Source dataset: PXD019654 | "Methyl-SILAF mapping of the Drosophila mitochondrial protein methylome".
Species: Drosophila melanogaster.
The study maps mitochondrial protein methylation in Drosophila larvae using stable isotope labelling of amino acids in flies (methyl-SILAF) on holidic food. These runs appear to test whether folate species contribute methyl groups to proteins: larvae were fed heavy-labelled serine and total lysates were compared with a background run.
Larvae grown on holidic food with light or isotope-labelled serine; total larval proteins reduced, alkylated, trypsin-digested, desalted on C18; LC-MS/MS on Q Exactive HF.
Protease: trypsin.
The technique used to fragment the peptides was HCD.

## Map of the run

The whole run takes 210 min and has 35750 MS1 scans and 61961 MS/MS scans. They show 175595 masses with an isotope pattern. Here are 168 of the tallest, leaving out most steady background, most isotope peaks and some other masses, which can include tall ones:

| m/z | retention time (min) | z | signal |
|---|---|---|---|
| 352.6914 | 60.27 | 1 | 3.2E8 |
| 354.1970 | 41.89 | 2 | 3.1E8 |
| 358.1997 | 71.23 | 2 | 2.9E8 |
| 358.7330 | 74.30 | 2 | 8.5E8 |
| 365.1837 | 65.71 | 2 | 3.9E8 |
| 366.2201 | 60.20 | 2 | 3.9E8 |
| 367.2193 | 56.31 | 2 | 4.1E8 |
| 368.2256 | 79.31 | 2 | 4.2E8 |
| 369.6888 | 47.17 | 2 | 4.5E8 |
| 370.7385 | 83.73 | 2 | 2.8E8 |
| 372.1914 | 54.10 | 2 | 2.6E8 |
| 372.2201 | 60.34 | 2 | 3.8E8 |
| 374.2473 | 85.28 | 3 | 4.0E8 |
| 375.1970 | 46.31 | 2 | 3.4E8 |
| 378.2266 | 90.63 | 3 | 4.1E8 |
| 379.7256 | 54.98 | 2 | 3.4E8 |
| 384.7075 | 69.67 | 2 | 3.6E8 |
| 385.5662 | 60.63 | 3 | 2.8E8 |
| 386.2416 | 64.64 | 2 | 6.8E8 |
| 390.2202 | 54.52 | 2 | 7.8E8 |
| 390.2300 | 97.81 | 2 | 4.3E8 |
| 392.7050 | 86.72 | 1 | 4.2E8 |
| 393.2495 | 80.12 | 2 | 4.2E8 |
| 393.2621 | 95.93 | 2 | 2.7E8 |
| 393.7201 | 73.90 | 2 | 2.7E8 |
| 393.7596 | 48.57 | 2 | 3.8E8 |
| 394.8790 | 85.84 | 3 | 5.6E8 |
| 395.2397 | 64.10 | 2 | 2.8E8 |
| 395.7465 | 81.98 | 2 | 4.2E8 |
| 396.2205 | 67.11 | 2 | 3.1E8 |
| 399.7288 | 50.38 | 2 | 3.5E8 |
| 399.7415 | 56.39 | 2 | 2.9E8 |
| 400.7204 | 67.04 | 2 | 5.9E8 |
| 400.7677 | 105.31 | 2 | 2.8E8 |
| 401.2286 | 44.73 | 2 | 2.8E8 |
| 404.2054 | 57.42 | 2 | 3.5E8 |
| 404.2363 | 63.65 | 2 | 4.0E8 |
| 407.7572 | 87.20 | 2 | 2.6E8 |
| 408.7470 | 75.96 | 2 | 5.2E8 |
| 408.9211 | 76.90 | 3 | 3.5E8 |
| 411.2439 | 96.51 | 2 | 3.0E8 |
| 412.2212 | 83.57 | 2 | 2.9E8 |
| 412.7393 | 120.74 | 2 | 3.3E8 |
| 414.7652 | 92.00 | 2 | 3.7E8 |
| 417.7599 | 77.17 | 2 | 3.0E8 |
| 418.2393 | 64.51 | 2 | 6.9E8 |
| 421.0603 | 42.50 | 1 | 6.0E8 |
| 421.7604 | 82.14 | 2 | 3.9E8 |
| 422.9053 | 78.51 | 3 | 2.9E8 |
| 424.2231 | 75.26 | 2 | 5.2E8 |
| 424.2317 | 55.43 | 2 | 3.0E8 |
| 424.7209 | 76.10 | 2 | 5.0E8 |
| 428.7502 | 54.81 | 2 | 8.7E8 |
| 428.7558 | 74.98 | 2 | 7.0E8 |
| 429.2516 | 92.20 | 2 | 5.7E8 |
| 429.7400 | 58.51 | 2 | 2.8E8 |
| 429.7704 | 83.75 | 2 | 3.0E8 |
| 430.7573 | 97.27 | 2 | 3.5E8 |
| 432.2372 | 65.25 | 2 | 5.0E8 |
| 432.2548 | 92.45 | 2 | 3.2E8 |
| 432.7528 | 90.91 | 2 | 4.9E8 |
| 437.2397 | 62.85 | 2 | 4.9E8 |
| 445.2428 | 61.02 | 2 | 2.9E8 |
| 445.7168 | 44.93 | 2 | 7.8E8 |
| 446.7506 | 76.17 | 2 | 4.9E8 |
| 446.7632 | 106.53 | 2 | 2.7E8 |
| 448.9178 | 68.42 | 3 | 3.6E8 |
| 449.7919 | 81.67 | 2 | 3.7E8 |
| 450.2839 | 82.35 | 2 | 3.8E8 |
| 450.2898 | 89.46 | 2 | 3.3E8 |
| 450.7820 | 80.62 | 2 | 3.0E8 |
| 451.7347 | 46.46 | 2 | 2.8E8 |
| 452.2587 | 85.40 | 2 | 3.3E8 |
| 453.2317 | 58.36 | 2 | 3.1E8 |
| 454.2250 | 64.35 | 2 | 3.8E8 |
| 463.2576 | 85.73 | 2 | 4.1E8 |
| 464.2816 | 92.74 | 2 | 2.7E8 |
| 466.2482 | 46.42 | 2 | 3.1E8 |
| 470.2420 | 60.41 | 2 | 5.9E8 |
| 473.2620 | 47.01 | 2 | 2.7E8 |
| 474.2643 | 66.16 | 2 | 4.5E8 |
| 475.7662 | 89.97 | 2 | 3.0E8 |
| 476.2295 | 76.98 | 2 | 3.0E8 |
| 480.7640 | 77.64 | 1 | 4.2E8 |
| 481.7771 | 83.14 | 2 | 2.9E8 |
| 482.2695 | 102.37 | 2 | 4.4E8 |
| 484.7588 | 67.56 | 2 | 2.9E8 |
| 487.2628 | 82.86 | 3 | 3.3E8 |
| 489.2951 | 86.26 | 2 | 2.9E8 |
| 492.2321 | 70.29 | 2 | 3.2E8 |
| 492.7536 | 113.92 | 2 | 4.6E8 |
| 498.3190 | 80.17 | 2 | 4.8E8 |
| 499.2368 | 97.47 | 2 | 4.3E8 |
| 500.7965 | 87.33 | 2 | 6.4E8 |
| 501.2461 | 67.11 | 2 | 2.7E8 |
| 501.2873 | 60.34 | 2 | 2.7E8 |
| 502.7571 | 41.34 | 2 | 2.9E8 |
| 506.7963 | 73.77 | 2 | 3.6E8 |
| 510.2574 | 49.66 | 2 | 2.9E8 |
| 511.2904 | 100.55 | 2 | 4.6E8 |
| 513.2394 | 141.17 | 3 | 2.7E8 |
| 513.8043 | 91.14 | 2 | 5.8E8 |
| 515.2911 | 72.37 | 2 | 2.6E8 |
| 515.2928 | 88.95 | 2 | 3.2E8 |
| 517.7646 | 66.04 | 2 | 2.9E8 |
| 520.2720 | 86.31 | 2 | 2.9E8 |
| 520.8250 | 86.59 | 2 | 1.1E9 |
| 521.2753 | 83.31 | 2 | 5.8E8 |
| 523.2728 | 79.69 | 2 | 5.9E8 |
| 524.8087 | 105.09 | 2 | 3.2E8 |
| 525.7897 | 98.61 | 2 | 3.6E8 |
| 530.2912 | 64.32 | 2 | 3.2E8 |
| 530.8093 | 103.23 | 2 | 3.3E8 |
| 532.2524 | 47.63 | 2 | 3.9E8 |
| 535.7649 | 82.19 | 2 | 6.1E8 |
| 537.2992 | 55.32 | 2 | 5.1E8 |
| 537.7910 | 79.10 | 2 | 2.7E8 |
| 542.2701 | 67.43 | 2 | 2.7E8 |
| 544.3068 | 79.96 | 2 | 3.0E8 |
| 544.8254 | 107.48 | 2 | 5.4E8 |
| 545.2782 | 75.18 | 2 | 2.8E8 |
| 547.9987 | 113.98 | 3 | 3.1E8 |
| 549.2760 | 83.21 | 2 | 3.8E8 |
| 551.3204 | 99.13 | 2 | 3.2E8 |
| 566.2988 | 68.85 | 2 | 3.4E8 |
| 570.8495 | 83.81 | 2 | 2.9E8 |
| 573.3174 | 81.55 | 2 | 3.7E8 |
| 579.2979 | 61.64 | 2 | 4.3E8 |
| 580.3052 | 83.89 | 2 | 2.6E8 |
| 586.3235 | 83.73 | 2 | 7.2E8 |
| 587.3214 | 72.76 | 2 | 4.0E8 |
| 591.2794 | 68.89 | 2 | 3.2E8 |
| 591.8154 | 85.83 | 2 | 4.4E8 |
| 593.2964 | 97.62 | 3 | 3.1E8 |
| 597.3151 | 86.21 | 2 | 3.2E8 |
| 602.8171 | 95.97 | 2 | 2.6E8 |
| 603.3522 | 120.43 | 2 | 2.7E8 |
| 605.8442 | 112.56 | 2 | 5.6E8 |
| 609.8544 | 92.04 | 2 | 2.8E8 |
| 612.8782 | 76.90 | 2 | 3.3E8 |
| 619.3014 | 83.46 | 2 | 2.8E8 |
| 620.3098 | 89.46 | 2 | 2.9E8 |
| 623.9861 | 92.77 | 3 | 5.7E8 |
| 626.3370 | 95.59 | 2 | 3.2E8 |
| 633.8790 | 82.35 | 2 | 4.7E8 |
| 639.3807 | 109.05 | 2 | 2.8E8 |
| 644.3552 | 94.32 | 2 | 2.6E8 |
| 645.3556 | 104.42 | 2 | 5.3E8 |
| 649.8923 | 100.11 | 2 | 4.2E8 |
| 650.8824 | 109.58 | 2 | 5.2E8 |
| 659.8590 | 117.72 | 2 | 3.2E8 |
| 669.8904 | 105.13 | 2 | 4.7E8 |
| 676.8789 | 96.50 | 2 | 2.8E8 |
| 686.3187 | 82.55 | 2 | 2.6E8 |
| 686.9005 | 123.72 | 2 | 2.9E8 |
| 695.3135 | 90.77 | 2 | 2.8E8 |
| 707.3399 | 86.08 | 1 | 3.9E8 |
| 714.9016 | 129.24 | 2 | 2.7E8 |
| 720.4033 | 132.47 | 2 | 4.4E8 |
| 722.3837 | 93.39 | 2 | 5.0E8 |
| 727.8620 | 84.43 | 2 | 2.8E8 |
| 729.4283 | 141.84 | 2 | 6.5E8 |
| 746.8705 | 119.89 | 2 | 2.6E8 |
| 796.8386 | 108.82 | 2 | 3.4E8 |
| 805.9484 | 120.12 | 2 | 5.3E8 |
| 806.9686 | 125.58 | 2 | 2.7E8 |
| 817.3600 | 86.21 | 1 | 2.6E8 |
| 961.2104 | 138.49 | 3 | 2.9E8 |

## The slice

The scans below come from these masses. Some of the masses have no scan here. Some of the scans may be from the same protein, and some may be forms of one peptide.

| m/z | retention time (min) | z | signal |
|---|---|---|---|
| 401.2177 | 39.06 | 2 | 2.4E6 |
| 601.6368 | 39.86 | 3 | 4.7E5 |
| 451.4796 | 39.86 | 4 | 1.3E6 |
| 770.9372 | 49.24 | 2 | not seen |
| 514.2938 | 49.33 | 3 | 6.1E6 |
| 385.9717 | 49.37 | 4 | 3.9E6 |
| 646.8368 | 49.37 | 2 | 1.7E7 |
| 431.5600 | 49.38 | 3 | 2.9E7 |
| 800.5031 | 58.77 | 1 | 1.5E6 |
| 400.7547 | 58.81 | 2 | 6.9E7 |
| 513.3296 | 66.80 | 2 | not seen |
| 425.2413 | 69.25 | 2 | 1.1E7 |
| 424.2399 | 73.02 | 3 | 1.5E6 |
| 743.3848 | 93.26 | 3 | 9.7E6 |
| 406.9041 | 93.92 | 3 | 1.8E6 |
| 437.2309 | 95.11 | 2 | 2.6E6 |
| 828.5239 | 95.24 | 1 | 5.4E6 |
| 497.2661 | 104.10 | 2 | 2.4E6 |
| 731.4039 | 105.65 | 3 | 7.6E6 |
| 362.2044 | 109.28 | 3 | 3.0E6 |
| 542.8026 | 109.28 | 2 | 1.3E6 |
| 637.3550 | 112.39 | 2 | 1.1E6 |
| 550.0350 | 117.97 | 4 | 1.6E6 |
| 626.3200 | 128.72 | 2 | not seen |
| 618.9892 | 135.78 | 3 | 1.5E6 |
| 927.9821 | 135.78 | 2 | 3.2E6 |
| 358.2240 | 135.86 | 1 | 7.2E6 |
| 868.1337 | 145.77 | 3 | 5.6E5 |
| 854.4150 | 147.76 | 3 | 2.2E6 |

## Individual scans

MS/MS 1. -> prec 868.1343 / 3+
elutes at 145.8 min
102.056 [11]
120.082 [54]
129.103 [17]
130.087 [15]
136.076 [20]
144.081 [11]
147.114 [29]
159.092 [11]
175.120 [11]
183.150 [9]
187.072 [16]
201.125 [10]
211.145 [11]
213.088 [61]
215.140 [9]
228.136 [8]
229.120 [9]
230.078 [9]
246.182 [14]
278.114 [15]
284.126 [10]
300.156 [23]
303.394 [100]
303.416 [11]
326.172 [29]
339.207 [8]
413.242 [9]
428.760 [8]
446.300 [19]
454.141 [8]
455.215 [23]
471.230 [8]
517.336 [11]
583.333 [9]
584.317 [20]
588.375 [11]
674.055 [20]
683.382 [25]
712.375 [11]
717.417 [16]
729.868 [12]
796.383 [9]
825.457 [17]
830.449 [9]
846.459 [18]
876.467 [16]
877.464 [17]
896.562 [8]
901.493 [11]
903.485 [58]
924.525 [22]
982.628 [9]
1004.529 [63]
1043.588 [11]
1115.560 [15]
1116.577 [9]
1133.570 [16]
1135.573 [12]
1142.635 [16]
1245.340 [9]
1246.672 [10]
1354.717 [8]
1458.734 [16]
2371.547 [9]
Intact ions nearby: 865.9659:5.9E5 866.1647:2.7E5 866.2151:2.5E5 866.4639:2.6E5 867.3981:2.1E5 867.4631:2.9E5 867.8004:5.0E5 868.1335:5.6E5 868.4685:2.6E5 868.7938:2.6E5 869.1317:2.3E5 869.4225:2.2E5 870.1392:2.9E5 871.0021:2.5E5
Candidate peptides:
#1 AGLPLMELVFAPDLETGEEAASLVK via the M+2 peak (secure)
Assignments:
1004.529 → y10
213.088 → int PD
903.485 → y9
120.082 → F immonium
326.172 → int PDL
147.114 → y1
683.382 → int PLMELV
455.215 → int PDLE
924.525 → b9
584.317 → int PLMEL
446.300 → y4
846.459 → y8
129.103 → y1-H2O
825.457 → b8
1133.570 → y11
717.417 → y7
1458.734 → y14
1142.635 → b11
187.072 → int GE
1115.560 → y11-H2O
130.087 → y1-NH3
246.182 → y2
729.868 → y14²⁺
102.056 → E immonium
517.336 → y5
211.145 → int LP
588.375 → y6
712.375 → b7
1246.672 → y12
201.125 → int SL
284.126 → int APD
583.333 → b6
215.140 → y4-NH3²⁺
183.150 → int LP-CO
229.120 → int DL
1354.717 → b13
471.230 → int PLME
339.207 → b4

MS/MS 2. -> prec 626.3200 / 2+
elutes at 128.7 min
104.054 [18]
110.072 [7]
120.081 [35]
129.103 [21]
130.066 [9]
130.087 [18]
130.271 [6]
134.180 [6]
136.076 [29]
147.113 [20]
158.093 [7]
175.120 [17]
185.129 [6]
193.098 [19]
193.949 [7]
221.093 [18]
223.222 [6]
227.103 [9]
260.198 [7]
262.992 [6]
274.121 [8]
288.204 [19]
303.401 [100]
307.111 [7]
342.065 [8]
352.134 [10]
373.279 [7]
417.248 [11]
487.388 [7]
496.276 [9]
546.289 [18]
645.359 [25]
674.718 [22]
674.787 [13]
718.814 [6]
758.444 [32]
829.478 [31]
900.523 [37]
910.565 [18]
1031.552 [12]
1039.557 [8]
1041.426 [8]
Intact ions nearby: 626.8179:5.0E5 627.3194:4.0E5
Candidate peptides:
#1 GYMAALVEELR (probable)
Assignments:
900.523 → y8
758.444 → y6
829.478 → y7
136.076 → Y immonium
645.359 → y5
288.204 → y2
193.098 → a2
546.289 → y4
104.054 → M immonium
221.093 → b2
175.120 → y1
1031.552 → y9
417.248 → y3
352.134 → b3
274.121 → int MAA
158.093 → y1-NH3
185.129 → int AL

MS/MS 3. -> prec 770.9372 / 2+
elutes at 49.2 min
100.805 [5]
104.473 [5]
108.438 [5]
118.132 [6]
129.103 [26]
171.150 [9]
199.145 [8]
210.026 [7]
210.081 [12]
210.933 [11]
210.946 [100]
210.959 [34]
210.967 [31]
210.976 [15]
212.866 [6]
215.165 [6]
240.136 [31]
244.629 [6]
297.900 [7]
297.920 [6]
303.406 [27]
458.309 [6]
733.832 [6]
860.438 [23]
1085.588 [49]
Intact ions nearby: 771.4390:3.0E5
Candidate peptides:
#1 VVEKPKPGAGQQFR (uncertain)
Assignments:
1085.588 → y10
860.438 → y8
171.150 → a2
199.145 → b2

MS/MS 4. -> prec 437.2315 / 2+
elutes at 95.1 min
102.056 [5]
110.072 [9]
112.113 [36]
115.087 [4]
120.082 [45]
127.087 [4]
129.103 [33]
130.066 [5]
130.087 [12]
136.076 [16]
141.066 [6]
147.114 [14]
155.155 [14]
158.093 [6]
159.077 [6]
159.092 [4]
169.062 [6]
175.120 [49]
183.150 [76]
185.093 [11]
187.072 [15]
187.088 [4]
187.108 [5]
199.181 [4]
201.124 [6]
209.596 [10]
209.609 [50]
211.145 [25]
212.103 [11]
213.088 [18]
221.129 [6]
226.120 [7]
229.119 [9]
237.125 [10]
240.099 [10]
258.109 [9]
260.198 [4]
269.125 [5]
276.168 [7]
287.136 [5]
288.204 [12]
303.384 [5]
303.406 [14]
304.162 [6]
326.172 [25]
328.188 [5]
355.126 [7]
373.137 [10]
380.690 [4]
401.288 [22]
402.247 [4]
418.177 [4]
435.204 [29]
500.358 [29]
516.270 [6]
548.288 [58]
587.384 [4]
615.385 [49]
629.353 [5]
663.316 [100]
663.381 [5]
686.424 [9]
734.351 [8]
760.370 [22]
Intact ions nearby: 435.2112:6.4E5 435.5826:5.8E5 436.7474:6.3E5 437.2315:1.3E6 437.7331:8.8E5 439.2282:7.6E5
Candidate peptides:
#1 LPDMIER (probable)
#2 LPDIMER (outside chance)
Assignments for the first candidate:
663.316 → y5
183.150 → a2
548.288 → y4
175.120 → y1
211.145 → b2
326.172 → b3
760.370 → y6
158.093 → y1-NH3
304.162 → y2
102.056 → E immonium
287.136 → y2-NH3
380.690 → y6²⁺

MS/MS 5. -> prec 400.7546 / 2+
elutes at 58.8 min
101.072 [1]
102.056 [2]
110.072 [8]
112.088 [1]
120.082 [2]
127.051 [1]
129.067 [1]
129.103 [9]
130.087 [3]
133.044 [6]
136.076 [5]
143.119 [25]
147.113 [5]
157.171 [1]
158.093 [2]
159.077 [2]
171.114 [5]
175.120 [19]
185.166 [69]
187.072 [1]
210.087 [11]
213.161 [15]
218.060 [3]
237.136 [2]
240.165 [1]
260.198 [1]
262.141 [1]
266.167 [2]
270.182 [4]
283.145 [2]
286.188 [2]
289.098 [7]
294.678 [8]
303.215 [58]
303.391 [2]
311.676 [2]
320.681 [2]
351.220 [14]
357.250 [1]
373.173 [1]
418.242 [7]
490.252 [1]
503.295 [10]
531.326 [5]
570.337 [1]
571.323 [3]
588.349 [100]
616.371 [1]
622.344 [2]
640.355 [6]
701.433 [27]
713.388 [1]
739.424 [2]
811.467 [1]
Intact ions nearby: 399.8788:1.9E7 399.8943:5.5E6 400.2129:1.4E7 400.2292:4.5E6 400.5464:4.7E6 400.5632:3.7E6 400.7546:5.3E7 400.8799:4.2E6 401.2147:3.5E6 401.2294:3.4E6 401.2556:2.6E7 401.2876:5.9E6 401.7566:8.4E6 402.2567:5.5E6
Candidate peptides:
#1 VLGLDKR (secure)
Assignments:
588.349 → y5
185.166 → a2
303.215 → y2
701.433 → y6
143.119 → int LG-CO
175.120 → y1
213.161 → b2
351.220 → y6²⁺
294.678 → y5²⁺
418.242 → y3
171.114 → int LG
531.326 → y4
270.182 → b3
571.323 → y5-NH3
286.188 → y2-NH3
158.093 → y1-NH3
266.167 → y4²⁺
570.337 → y5-H2O
112.088 → R-NH3 immonium

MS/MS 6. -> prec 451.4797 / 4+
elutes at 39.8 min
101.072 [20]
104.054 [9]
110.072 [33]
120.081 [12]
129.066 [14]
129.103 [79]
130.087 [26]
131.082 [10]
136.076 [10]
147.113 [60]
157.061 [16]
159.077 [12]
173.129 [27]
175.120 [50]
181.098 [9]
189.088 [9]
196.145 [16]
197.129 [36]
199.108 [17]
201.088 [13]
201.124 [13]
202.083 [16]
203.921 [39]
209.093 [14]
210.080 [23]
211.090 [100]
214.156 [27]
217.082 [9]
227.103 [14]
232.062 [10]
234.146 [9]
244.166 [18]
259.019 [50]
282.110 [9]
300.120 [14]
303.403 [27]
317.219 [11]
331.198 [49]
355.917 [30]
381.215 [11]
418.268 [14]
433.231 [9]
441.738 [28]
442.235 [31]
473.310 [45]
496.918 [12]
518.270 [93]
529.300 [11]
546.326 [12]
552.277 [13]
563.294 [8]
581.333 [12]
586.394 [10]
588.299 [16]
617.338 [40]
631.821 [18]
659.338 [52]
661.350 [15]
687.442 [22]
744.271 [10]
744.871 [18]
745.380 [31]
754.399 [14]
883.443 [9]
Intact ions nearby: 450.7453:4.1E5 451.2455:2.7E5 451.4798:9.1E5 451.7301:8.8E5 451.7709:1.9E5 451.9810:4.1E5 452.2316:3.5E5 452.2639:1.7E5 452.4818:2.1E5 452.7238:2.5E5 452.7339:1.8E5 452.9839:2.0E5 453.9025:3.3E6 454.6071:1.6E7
Candidate peptides:
#1 LSNPEHNKEHVGSAQR (secure)
Assignments:
518.270 → y5
175.120 → y1
617.338 → y6
110.072 → H immonium
173.129 → a2
101.072 → Q immonium
631.821 → y11²⁺
744.871 → y13²⁺
754.399 → y7
201.124 → b2
496.918 → y13³⁺
883.443 → y8
563.294 → y10²⁺

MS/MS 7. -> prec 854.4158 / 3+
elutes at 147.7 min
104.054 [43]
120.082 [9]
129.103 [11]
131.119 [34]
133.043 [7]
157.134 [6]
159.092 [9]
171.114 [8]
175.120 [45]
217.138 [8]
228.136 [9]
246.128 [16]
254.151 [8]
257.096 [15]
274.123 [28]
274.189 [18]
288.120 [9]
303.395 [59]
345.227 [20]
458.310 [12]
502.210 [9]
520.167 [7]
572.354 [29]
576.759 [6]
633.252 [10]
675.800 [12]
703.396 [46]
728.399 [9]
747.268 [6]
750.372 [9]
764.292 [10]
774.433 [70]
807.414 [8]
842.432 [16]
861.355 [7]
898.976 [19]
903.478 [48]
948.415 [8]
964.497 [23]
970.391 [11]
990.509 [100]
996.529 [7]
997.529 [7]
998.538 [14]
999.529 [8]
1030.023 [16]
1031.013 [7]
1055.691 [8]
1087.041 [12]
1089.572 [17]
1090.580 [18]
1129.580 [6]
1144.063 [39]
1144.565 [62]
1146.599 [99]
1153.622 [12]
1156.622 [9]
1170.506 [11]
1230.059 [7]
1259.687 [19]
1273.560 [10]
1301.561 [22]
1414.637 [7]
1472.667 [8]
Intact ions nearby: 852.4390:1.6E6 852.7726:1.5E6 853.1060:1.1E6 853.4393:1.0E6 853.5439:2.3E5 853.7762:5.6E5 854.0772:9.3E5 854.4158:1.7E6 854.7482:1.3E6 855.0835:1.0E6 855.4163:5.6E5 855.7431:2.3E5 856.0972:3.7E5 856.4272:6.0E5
Candidate peptides: unknown

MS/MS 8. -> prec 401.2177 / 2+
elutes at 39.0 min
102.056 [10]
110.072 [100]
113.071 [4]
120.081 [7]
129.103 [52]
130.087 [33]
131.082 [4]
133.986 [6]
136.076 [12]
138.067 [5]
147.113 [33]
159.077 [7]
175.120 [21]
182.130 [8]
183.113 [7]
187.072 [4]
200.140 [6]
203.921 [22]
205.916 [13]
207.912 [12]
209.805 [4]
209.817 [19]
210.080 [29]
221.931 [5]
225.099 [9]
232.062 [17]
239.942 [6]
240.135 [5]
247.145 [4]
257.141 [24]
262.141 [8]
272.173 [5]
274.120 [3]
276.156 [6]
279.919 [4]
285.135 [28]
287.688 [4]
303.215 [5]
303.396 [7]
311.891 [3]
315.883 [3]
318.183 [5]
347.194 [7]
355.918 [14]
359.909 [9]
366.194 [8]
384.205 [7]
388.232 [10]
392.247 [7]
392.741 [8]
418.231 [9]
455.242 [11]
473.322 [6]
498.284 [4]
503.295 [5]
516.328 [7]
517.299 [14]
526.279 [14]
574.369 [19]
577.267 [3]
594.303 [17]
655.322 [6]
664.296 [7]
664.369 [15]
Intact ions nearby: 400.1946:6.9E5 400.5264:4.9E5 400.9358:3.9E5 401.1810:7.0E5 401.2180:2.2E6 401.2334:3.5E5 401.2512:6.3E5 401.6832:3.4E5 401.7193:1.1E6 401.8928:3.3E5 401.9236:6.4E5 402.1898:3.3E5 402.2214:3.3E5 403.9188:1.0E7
Candidate peptides:
#1 HFVAAEK (secure)
Assignments:
110.072 → H immonium
129.103 → y1-H2O
130.087 → y1-NH3
147.113 → y1
285.135 → b2
257.141 → a2
664.369 → y6
526.279 → b5
517.299 → y5
455.242 → b4
102.056 → E immonium
418.231 → y4
366.194 → b3-H2O
347.194 → y3
384.205 → b3
120.081 → F immonium
276.156 → y2
655.322 → b6
318.183 → int FVA
498.284 → a5
247.145 → int FV

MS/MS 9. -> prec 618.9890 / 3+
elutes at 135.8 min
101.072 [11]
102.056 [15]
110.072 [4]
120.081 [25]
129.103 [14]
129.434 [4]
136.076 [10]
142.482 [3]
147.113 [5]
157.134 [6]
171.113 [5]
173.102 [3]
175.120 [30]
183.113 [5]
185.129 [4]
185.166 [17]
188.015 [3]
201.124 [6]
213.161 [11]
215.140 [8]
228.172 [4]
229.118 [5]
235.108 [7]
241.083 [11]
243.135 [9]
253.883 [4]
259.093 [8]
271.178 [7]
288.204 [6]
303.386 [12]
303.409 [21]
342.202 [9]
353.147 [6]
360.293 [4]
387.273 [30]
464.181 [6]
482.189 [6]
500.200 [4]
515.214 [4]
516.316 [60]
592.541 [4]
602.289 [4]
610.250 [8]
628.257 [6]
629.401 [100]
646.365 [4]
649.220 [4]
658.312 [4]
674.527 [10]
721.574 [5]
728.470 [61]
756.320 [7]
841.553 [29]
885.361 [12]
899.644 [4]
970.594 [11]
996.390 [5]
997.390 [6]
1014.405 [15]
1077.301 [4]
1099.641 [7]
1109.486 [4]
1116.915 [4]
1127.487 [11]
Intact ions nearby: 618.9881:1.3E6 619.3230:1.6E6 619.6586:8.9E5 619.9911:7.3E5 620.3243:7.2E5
Candidate peptides:
#1 DGPTEGAQEELVLEVLR (secure)
Assignments:
629.401 → y5
728.470 → y6
516.316 → y4
175.120 → y1
387.273 → y3
841.553 → y7
185.166 → int LV-CO
1014.405 → b10
102.056 → E immonium
885.361 → b9
213.161 → int LV
241.083 → int EE-H2O
970.594 → y8
1127.487 → b11
101.072 → Q immonium
243.135 → int EL
342.202 → int ELV
215.140 → int EL-CO
259.093 → int EE
610.250 → b7-H2O
756.320 → b8
1099.641 → y9
271.178 → y2-NH3
288.204 → y2
201.124 → int EV-CO
353.147 → b4-H2O
482.189 → b5-H2O
628.257 → b7
996.390 → b10-H2O
229.118 → int EV
1109.486 → b11-H2O
500.200 → b5

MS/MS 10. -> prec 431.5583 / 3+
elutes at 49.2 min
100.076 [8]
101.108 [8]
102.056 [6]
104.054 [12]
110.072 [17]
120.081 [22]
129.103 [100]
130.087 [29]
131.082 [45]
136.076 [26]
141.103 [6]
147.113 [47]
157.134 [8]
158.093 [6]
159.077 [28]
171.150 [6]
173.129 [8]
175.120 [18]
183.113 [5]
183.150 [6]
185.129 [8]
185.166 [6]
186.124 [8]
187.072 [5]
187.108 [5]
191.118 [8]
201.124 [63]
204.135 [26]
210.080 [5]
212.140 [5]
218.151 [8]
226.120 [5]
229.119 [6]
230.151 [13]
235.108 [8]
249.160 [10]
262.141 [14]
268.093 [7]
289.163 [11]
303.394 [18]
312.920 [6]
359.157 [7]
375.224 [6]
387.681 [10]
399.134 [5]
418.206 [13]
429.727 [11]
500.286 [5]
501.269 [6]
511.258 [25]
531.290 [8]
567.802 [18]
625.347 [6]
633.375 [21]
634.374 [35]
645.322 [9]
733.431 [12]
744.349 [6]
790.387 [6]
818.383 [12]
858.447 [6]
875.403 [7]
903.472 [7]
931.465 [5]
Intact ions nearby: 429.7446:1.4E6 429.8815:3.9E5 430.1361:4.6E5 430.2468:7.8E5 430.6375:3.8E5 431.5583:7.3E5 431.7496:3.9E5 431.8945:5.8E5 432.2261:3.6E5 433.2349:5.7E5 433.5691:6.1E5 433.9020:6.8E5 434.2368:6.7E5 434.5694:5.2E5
Candidate peptides:
#1 SALYGRPAGSEGK (secure)
Assignments:
129.103 → y1-H2O
147.113 → y1
131.082 → a2
130.087 → y1-NH3
159.077 → b2
136.076 → Y immonium
204.135 → y2
511.258 → y10²⁺
567.802 → y11²⁺
429.727 → y9²⁺
645.322 → y7
186.124 → y2-H2O
101.108 → K immonium
858.447 → y9
102.056 → E immonium
226.120 → int PAG
187.108 → y2-NH3

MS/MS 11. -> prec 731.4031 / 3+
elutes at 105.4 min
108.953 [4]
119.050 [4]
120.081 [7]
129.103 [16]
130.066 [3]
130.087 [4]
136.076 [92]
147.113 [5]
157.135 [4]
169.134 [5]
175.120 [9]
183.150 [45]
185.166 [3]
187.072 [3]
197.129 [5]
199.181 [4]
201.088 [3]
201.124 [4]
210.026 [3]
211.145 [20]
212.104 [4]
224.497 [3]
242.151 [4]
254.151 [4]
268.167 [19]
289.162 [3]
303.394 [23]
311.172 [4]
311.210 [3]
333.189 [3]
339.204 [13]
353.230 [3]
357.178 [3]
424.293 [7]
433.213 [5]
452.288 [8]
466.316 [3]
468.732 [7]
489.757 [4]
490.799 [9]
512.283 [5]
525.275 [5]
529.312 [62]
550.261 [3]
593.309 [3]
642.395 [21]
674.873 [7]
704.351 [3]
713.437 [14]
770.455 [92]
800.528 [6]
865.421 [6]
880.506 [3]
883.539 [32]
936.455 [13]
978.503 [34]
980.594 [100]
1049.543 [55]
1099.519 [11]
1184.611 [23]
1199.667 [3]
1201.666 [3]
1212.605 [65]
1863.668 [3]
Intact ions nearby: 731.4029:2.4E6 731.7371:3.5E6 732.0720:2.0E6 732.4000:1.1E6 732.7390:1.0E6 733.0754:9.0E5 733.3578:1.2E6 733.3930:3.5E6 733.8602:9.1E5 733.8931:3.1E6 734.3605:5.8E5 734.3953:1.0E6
Candidate peptides:
#1 IPVRPNEGDAYPLGALPVGTR (secure)
Assignments:
980.594 → y10
136.076 → Y immonium
770.455 → y8
1212.605 → b11
529.312 → y5
1049.543 → b10
183.150 → a2
978.503 → b9
883.539 → y9
1184.611 → a11
642.395 → y6
211.145 → b2
268.167 → int PLG
713.437 → y7
339.204 → int PLGA
490.799 → y10²⁺
175.120 → y1
452.288 → int PLGAL
197.129 → int PV
512.283 → y5-NH3
169.134 → int PV-CO
525.275 → b10²⁺
489.757 → b9²⁺
242.151 → int LGA
254.151 → int PVG
212.104 → int PN
333.189 → y3
187.072 → int EG
466.316 → b4
353.230 → int PVR

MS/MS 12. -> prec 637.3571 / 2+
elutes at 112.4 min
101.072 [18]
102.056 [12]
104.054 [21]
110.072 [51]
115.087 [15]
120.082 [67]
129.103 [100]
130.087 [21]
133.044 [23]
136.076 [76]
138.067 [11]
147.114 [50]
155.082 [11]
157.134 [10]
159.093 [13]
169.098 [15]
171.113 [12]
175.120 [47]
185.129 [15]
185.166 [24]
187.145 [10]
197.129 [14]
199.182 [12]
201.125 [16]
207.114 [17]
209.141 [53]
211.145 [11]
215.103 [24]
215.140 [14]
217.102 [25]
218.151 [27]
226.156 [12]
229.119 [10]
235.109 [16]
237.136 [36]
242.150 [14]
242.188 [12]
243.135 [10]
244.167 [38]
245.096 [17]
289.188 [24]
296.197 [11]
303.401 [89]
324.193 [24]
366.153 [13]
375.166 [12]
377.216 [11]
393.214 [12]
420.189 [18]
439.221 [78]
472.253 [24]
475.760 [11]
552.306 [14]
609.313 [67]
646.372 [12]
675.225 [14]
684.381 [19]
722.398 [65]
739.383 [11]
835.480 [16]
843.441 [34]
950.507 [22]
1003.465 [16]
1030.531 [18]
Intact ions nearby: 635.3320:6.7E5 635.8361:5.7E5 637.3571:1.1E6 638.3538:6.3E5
Candidate peptides:
#1 [Gln->pyro-Glu]-QLVDLLHNNPK (probable)
Assignments:
129.103 → y1-H2O
439.221 → b4
609.313 → y5
722.398 → y6
110.072 → H immonium
147.114 → y1
244.167 → y2
472.253 → y4
324.193 → b3
950.507 → y8
130.087 → y1-NH3
1030.531 → b9
101.072 → Q immonium
207.114 → b2-H2O
835.480 → y7
552.306 → b5
197.129 → a2
366.153 → int HNN
393.214 → b7-NH3²⁺
226.156 → y2-H2O
475.760 → y8²⁺
296.197 → a3

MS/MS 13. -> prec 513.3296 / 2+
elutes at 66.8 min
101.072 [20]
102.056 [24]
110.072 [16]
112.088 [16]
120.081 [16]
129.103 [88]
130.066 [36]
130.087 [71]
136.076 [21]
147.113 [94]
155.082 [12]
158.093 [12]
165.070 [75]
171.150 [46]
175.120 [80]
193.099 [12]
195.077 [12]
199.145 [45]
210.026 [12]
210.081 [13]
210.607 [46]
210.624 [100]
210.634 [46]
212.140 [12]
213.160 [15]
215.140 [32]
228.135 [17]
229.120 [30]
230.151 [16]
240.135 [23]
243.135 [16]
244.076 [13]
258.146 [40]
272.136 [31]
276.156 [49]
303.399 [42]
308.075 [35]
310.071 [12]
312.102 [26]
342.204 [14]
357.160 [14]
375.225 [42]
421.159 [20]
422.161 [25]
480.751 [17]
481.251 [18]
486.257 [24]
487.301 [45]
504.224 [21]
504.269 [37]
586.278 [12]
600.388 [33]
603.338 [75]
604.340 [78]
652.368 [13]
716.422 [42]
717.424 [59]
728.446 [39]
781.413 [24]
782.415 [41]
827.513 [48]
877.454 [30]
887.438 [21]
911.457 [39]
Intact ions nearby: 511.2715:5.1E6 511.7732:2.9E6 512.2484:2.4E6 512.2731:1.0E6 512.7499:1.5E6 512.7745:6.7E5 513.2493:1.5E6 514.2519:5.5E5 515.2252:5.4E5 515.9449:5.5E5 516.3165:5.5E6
Candidate peptides:
#1 VVVQLPSKR (secure)
Assignments:
175.120 → y1
827.513 → y7
171.150 → a2
199.145 → b2
487.301 → y4
728.446 → y6
600.388 → y5
101.072 → Q immonium
112.088 → R-NH3 immonium
158.093 → y1-NH3
Another precursor seems to contribute: M[Oxidation]C[Carbamidomethyl]LVEVEK (2+), giving y1 147.113, y2 276.156, b2 308.075, y3 375.225, b3 421.159, y4 504.269, y5 603.338, y6 716.422

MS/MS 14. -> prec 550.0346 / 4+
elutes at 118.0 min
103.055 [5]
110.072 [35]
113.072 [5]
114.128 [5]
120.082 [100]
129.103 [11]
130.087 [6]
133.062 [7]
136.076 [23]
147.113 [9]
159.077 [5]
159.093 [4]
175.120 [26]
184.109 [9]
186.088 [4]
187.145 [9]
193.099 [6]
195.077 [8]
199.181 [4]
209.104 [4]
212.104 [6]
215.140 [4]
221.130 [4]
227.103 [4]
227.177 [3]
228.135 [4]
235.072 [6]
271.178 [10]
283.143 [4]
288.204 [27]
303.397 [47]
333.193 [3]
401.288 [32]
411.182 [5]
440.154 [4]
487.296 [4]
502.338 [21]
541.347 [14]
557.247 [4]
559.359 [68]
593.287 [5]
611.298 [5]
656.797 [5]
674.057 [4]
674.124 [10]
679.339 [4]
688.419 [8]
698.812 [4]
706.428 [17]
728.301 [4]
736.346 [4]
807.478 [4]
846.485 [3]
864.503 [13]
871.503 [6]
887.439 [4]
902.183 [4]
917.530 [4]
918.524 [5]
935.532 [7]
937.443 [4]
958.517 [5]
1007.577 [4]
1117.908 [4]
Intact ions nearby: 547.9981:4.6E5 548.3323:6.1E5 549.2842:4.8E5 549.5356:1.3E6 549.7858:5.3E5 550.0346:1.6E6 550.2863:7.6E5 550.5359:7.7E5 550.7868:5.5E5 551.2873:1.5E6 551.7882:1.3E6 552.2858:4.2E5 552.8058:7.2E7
Candidate peptides:
#1 NPGQMC[Carbamidomethyl]HLIHAAGTFGTILR via the M+3 peak (probable)
Assignments:
120.082 → F immonium
559.359 → y5
110.072 → H immonium
401.288 → y3
288.204 → y2
175.120 → y1
502.338 → y4
706.428 → y6
541.347 → y5-H2O
864.503 → y8
271.178 → y2-NH3
187.145 → int TI-CO
184.109 → a2
195.077 → b2-NH3
688.419 → y6-H2O
935.532 → y9
212.104 → b2
159.077 → int GT
411.182 → int C[Carbamidomethyl]HL
199.181 → int LI-CO
209.104 → int HA
283.143 → int PGQ
186.088 → int GQ
917.530 → y9-H2O
215.140 → int TI
807.478 → y7
227.177 → int LI
846.485 → y8-H2O

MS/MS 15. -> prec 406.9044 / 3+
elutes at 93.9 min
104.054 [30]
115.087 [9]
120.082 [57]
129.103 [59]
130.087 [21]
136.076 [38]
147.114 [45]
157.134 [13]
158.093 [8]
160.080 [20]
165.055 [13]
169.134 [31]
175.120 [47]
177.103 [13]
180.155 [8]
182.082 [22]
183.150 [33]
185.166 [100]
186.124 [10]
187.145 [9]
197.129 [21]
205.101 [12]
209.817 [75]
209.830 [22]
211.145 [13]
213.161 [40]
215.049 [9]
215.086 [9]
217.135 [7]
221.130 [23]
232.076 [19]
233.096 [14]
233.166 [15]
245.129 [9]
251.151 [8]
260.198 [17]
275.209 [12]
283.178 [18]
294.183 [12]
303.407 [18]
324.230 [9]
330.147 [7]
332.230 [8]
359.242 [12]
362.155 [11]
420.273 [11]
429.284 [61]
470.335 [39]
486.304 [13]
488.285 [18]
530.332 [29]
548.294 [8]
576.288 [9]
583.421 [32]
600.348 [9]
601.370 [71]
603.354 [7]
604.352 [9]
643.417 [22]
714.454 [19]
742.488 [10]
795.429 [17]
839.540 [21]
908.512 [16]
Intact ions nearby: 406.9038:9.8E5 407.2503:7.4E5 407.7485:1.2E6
Candidate peptides:
#1 MTFPVITPGKK (secure)
Assignments:
429.284 → y4
129.103 → y1-H2O
120.082 → F immonium
147.114 → y1
104.054 → M immonium
530.332 → y5
643.417 → y6
130.087 → y1-NH3
839.540 → y8
283.178 → int PGK
233.096 → b2
205.101 → a2
275.209 → y2
362.155 → b3-H2O
420.273 → y8²⁺
742.488 → y7
576.288 → b5
215.086 → b2-H2O
332.230 → y3
548.294 → a5

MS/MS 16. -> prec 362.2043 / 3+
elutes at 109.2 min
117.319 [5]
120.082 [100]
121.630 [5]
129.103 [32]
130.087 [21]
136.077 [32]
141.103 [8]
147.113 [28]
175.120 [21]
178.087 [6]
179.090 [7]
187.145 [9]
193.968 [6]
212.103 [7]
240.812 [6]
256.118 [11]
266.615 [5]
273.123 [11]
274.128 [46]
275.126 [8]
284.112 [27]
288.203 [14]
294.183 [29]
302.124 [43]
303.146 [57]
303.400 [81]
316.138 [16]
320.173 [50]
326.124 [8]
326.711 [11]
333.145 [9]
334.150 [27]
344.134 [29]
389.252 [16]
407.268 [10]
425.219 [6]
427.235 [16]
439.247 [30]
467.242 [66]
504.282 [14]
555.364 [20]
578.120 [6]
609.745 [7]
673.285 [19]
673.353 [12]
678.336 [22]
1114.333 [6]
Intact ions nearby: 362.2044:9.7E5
Candidate peptides:
#1 YRFPNLFK (probable)
Assignments:
120.082 → F immonium
467.242 → b3
303.146 → b2-NH3
320.173 → b2
129.103 → y1-H2O
136.077 → Y immonium
439.247 → a3
294.183 → y2
147.113 → y1
678.336 → b5
130.087 → y1-NH3
504.282 → y4-NH3
407.268 → y3
212.103 → int PN

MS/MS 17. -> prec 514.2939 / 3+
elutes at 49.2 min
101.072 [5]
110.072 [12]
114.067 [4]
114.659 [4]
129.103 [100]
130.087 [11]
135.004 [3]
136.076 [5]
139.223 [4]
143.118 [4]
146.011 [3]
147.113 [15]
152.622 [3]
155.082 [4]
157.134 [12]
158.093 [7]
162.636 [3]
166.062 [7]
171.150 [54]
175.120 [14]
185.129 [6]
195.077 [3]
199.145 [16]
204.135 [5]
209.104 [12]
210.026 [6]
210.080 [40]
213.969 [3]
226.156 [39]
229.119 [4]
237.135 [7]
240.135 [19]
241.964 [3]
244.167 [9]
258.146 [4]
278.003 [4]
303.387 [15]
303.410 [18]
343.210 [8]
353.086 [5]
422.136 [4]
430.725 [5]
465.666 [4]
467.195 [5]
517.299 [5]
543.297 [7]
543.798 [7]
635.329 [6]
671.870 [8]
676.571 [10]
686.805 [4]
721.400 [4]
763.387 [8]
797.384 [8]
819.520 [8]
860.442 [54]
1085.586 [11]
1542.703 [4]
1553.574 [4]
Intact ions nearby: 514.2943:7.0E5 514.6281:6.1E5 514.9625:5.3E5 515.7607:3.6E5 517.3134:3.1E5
Candidate peptides:
#1 VVEKPKPGAGQQFR (secure)
Assignments:
171.150 → a2
860.442 → y8
199.145 → b2
175.120 → y1
1085.586 → y10
763.387 → y7
671.870 → y12²⁺
543.798 → y10²⁺+i
543.297 → y10²⁺
158.093 → y1-NH3
635.329 → y5
430.725 → y8²⁺
101.072 → Q immonium
721.400 → y13²⁺

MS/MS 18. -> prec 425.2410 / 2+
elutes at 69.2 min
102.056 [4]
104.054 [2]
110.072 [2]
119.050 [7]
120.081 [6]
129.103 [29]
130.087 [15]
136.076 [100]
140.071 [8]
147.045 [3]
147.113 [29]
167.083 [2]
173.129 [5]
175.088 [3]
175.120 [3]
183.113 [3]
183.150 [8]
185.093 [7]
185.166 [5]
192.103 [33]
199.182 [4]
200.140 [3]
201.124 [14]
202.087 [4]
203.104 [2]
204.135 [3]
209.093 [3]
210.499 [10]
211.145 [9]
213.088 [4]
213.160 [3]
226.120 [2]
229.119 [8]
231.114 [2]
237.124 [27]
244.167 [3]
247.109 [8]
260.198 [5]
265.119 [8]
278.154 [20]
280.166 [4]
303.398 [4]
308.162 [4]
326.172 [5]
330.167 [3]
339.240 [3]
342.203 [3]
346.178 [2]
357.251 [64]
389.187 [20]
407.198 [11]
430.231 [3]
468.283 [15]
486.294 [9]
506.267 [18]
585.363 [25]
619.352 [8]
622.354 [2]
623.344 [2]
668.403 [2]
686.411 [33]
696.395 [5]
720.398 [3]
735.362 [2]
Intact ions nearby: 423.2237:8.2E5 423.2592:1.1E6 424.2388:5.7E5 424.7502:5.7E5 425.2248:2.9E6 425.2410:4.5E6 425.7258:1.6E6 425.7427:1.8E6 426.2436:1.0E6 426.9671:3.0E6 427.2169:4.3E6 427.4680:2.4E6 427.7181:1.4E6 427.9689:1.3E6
Candidate peptides:
#1 YTVEPLK (secure)
Assignments:
136.076 → Y immonium
357.251 → y3
686.411 → y6
147.113 → y1
129.103 → y1-H2O
237.124 → a2
585.363 → y5
130.087 → y1-NH3
468.283 → y4-H2O
201.124 → int TV
211.145 → int PL
486.294 → y4
229.119 → int VE
265.119 → b2
183.150 → int PL-CO
247.109 → b2-H2O
260.198 → y2
173.129 → int TV-CO
326.172 → int VEP
308.162 → int VEP-H2O
102.056 → E immonium
339.240 → y3-H2O
183.113 → int TV-H2O
330.167 → int TVE
668.403 → y6-H2O
346.178 → b3-H2O

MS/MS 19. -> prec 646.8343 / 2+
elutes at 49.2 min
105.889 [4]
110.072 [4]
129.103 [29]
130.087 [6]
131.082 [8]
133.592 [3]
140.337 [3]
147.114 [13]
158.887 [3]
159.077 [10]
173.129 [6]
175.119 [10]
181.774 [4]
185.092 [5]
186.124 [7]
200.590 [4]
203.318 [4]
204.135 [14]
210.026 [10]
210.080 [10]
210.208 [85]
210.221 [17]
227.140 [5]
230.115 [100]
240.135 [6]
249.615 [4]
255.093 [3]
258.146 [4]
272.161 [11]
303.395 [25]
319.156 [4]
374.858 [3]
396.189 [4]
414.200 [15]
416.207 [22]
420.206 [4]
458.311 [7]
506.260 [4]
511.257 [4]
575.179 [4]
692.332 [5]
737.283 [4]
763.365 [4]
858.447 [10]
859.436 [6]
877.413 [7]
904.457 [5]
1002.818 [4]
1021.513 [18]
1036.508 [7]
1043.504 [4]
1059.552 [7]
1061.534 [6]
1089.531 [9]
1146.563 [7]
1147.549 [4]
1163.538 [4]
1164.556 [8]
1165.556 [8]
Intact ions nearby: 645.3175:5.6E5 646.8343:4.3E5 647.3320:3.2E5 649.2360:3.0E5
The same neutral mass as scan 10, at another charge and at about the same time. The peaks in common include that scan's b2, y1, y2, y9 and y10²⁺.
Candidate peptides:
#1 SALYGRPAGSEGK (secure)
Assignments:
129.103 → y1-H2O
1021.513 → y10
204.135 → y2
147.114 → y1
272.161 → b3
858.447 → y9
159.077 → b2
1089.531 → b11
131.082 → a2
186.124 → y2-H2O
1146.563 → b12
130.087 → y1-NH3
1061.534 → a11
420.206 → y4
511.257 → y10²⁺

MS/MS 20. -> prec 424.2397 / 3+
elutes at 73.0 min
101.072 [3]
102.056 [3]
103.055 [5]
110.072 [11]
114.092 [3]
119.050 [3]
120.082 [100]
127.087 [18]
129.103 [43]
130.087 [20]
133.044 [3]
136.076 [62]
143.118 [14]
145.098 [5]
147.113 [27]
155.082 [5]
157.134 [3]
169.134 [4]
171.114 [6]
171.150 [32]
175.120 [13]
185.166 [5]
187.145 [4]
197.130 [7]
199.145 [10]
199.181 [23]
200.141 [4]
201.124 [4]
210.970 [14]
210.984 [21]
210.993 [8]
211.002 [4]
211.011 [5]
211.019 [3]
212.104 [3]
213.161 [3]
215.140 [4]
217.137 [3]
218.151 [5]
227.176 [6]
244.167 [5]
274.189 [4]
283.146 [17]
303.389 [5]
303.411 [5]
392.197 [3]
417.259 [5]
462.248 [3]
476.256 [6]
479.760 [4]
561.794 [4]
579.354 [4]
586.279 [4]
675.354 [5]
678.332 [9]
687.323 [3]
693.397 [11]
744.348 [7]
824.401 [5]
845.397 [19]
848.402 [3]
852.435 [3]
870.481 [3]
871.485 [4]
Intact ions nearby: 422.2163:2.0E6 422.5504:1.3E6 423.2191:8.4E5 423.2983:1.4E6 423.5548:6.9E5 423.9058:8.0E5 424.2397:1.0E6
Candidate peptides:
#1 VVLITGTGHGMGK via the M+1 peak (secure)
Assignments:
129.103 → y1-H2O
171.150 → a2
147.113 → y1
130.087 → y1-NH3
845.397 → y9
110.072 → H immonium
199.145 → b2
744.348 → y8
586.279 → y6
687.323 → y7
392.197 → y4

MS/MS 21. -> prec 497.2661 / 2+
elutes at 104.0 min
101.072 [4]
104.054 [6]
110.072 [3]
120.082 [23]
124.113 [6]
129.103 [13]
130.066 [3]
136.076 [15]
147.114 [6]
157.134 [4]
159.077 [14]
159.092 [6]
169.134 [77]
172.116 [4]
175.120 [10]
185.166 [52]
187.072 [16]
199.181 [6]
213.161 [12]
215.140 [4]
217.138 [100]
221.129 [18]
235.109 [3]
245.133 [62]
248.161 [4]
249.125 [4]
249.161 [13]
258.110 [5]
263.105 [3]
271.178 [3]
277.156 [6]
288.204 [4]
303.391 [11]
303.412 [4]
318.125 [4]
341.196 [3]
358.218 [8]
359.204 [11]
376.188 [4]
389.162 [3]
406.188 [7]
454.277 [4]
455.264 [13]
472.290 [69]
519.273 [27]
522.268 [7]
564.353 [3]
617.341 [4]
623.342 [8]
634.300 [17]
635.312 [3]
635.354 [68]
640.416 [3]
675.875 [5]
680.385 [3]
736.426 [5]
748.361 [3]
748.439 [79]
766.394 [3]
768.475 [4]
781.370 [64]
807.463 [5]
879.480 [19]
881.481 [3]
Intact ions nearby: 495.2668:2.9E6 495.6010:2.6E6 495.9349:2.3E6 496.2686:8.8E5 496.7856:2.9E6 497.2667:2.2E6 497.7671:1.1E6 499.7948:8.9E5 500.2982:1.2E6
Candidate peptides:
#1 LVFDLAC[Carbamidomethyl]R (probable)
Assignments:
781.370 → y6
185.166 → a2
519.273 → y4
120.082 → F immonium
634.300 → y5
213.161 → b2
175.120 → y1
406.188 → y3
376.188 → int FDL
318.125 → y2-NH3
389.162 → y3-NH3
Another precursor seems to contribute: IMLYPSRI (2+), giving b2 245.133, y2 288.204, b3 358.218, y4 472.290, y5 635.354, y6 748.439, y7 879.480

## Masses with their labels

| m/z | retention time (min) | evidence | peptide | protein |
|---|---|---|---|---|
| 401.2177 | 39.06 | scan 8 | HFVAAEK | Ldsdh1 |
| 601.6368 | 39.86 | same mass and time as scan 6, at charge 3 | LSNPEHNKEHVGSAQR | mRpL2-RA |
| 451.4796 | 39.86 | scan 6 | LSNPEHNKEHVGSAQR | mRpL2-RA |
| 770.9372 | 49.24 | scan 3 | VVEKPKPGAGQQFR (uncertain) | mRpL2-RA, if the peptide is right |
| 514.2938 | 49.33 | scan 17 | VVEKPKPGAGQQFR | mRpL2-RA |
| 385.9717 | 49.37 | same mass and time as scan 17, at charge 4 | VVEKPKPGAGQQFR | mRpL2-RA |
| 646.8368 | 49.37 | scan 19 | SALYGRPAGSEGK | ND-MNLL |
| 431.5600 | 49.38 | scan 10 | SALYGRPAGSEGK | ND-MNLL |
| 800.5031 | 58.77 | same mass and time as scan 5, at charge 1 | VLGLDKR | ND-MNLL |
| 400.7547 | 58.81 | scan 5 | VLGLDKR | ND-MNLL |
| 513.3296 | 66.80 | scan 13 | VVVQLPSKR | mRpL2-RA |
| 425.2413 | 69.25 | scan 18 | YTVEPLK | mRpL2-RA |
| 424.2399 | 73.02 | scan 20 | VVLITGTGHGMGK via the M+1 peak | Ldsdh1 |
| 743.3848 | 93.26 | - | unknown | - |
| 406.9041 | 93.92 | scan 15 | MTFPVITPGKK | GatB |
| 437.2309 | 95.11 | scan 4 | LPDMIER | Ldsdh1 |
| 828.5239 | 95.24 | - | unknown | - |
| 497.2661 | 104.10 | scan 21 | LVFDLAC[Carbamidomethyl]R | - |
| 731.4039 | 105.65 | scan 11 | IPVRPNEGDAYPLGALPVGTR | mRpL2-RA |
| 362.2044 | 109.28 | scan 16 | YRFPNLFK | Ldsdh1 |
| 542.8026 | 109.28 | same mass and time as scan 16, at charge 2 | YRFPNLFK | Ldsdh1 |
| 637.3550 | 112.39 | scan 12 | [Gln->pyro-Glu]-QLVDLLHNNPK | GatB |
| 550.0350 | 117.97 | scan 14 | NPGQMC[Carbamidomethyl]HLIHAAGTFGTILR via the M+3 peak | mRpL2-RA |
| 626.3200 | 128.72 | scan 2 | GYMAALVEELR | Ldsdh1 |
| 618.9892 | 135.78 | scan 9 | DGPTEGAQEELVLEVLR | mRpL2-RA |
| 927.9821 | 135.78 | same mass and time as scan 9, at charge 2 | DGPTEGAQEELVLEVLR | mRpL2-RA |
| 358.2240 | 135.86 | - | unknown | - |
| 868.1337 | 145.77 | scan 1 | AGLPLMELVFAPDLETGEEAASLVK via the M+2 peak | GatB |
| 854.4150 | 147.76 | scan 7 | unknown | - |

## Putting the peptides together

- Scans 1, 12 and 15: 3 peptides of Glutamyl-tRNA(Gln) amidotransferase subunit B, mitochondrial (GatB, Q9VCD0). These scans cover residues 125-135, 171-195 and 426-436 of its 516 residues.
- Scans 2, 4, 8, 16 and 20: 5 peptides of Short-chain dehydrogenase/reductase 3 (Ldsdh1, Q8SWZ9). These scans cover residues 60-72, 178-184, 216-226, 254-261 and 288-294 of its 320 residues.
- Scans 5, 10 and 19: 2 peptides of NADH dehydrogenase [ubiquinone] 1 beta subcomplex subunit 1 (ND-MNLL, Q9W3N7). These scans cover residues 2-8 and 40-52 of its 56 residues.
- Scans 6, 9, 11, 13, 14, 17 and 18: 7 peptides of FI07257p (mRpL2-RA, B5RJ52). These scans cover residues 56-69, 78-84, 119-135, 176-196, 203-222, 228-236 and 251-266 of its 316 residues. Scan 3 may belong here too.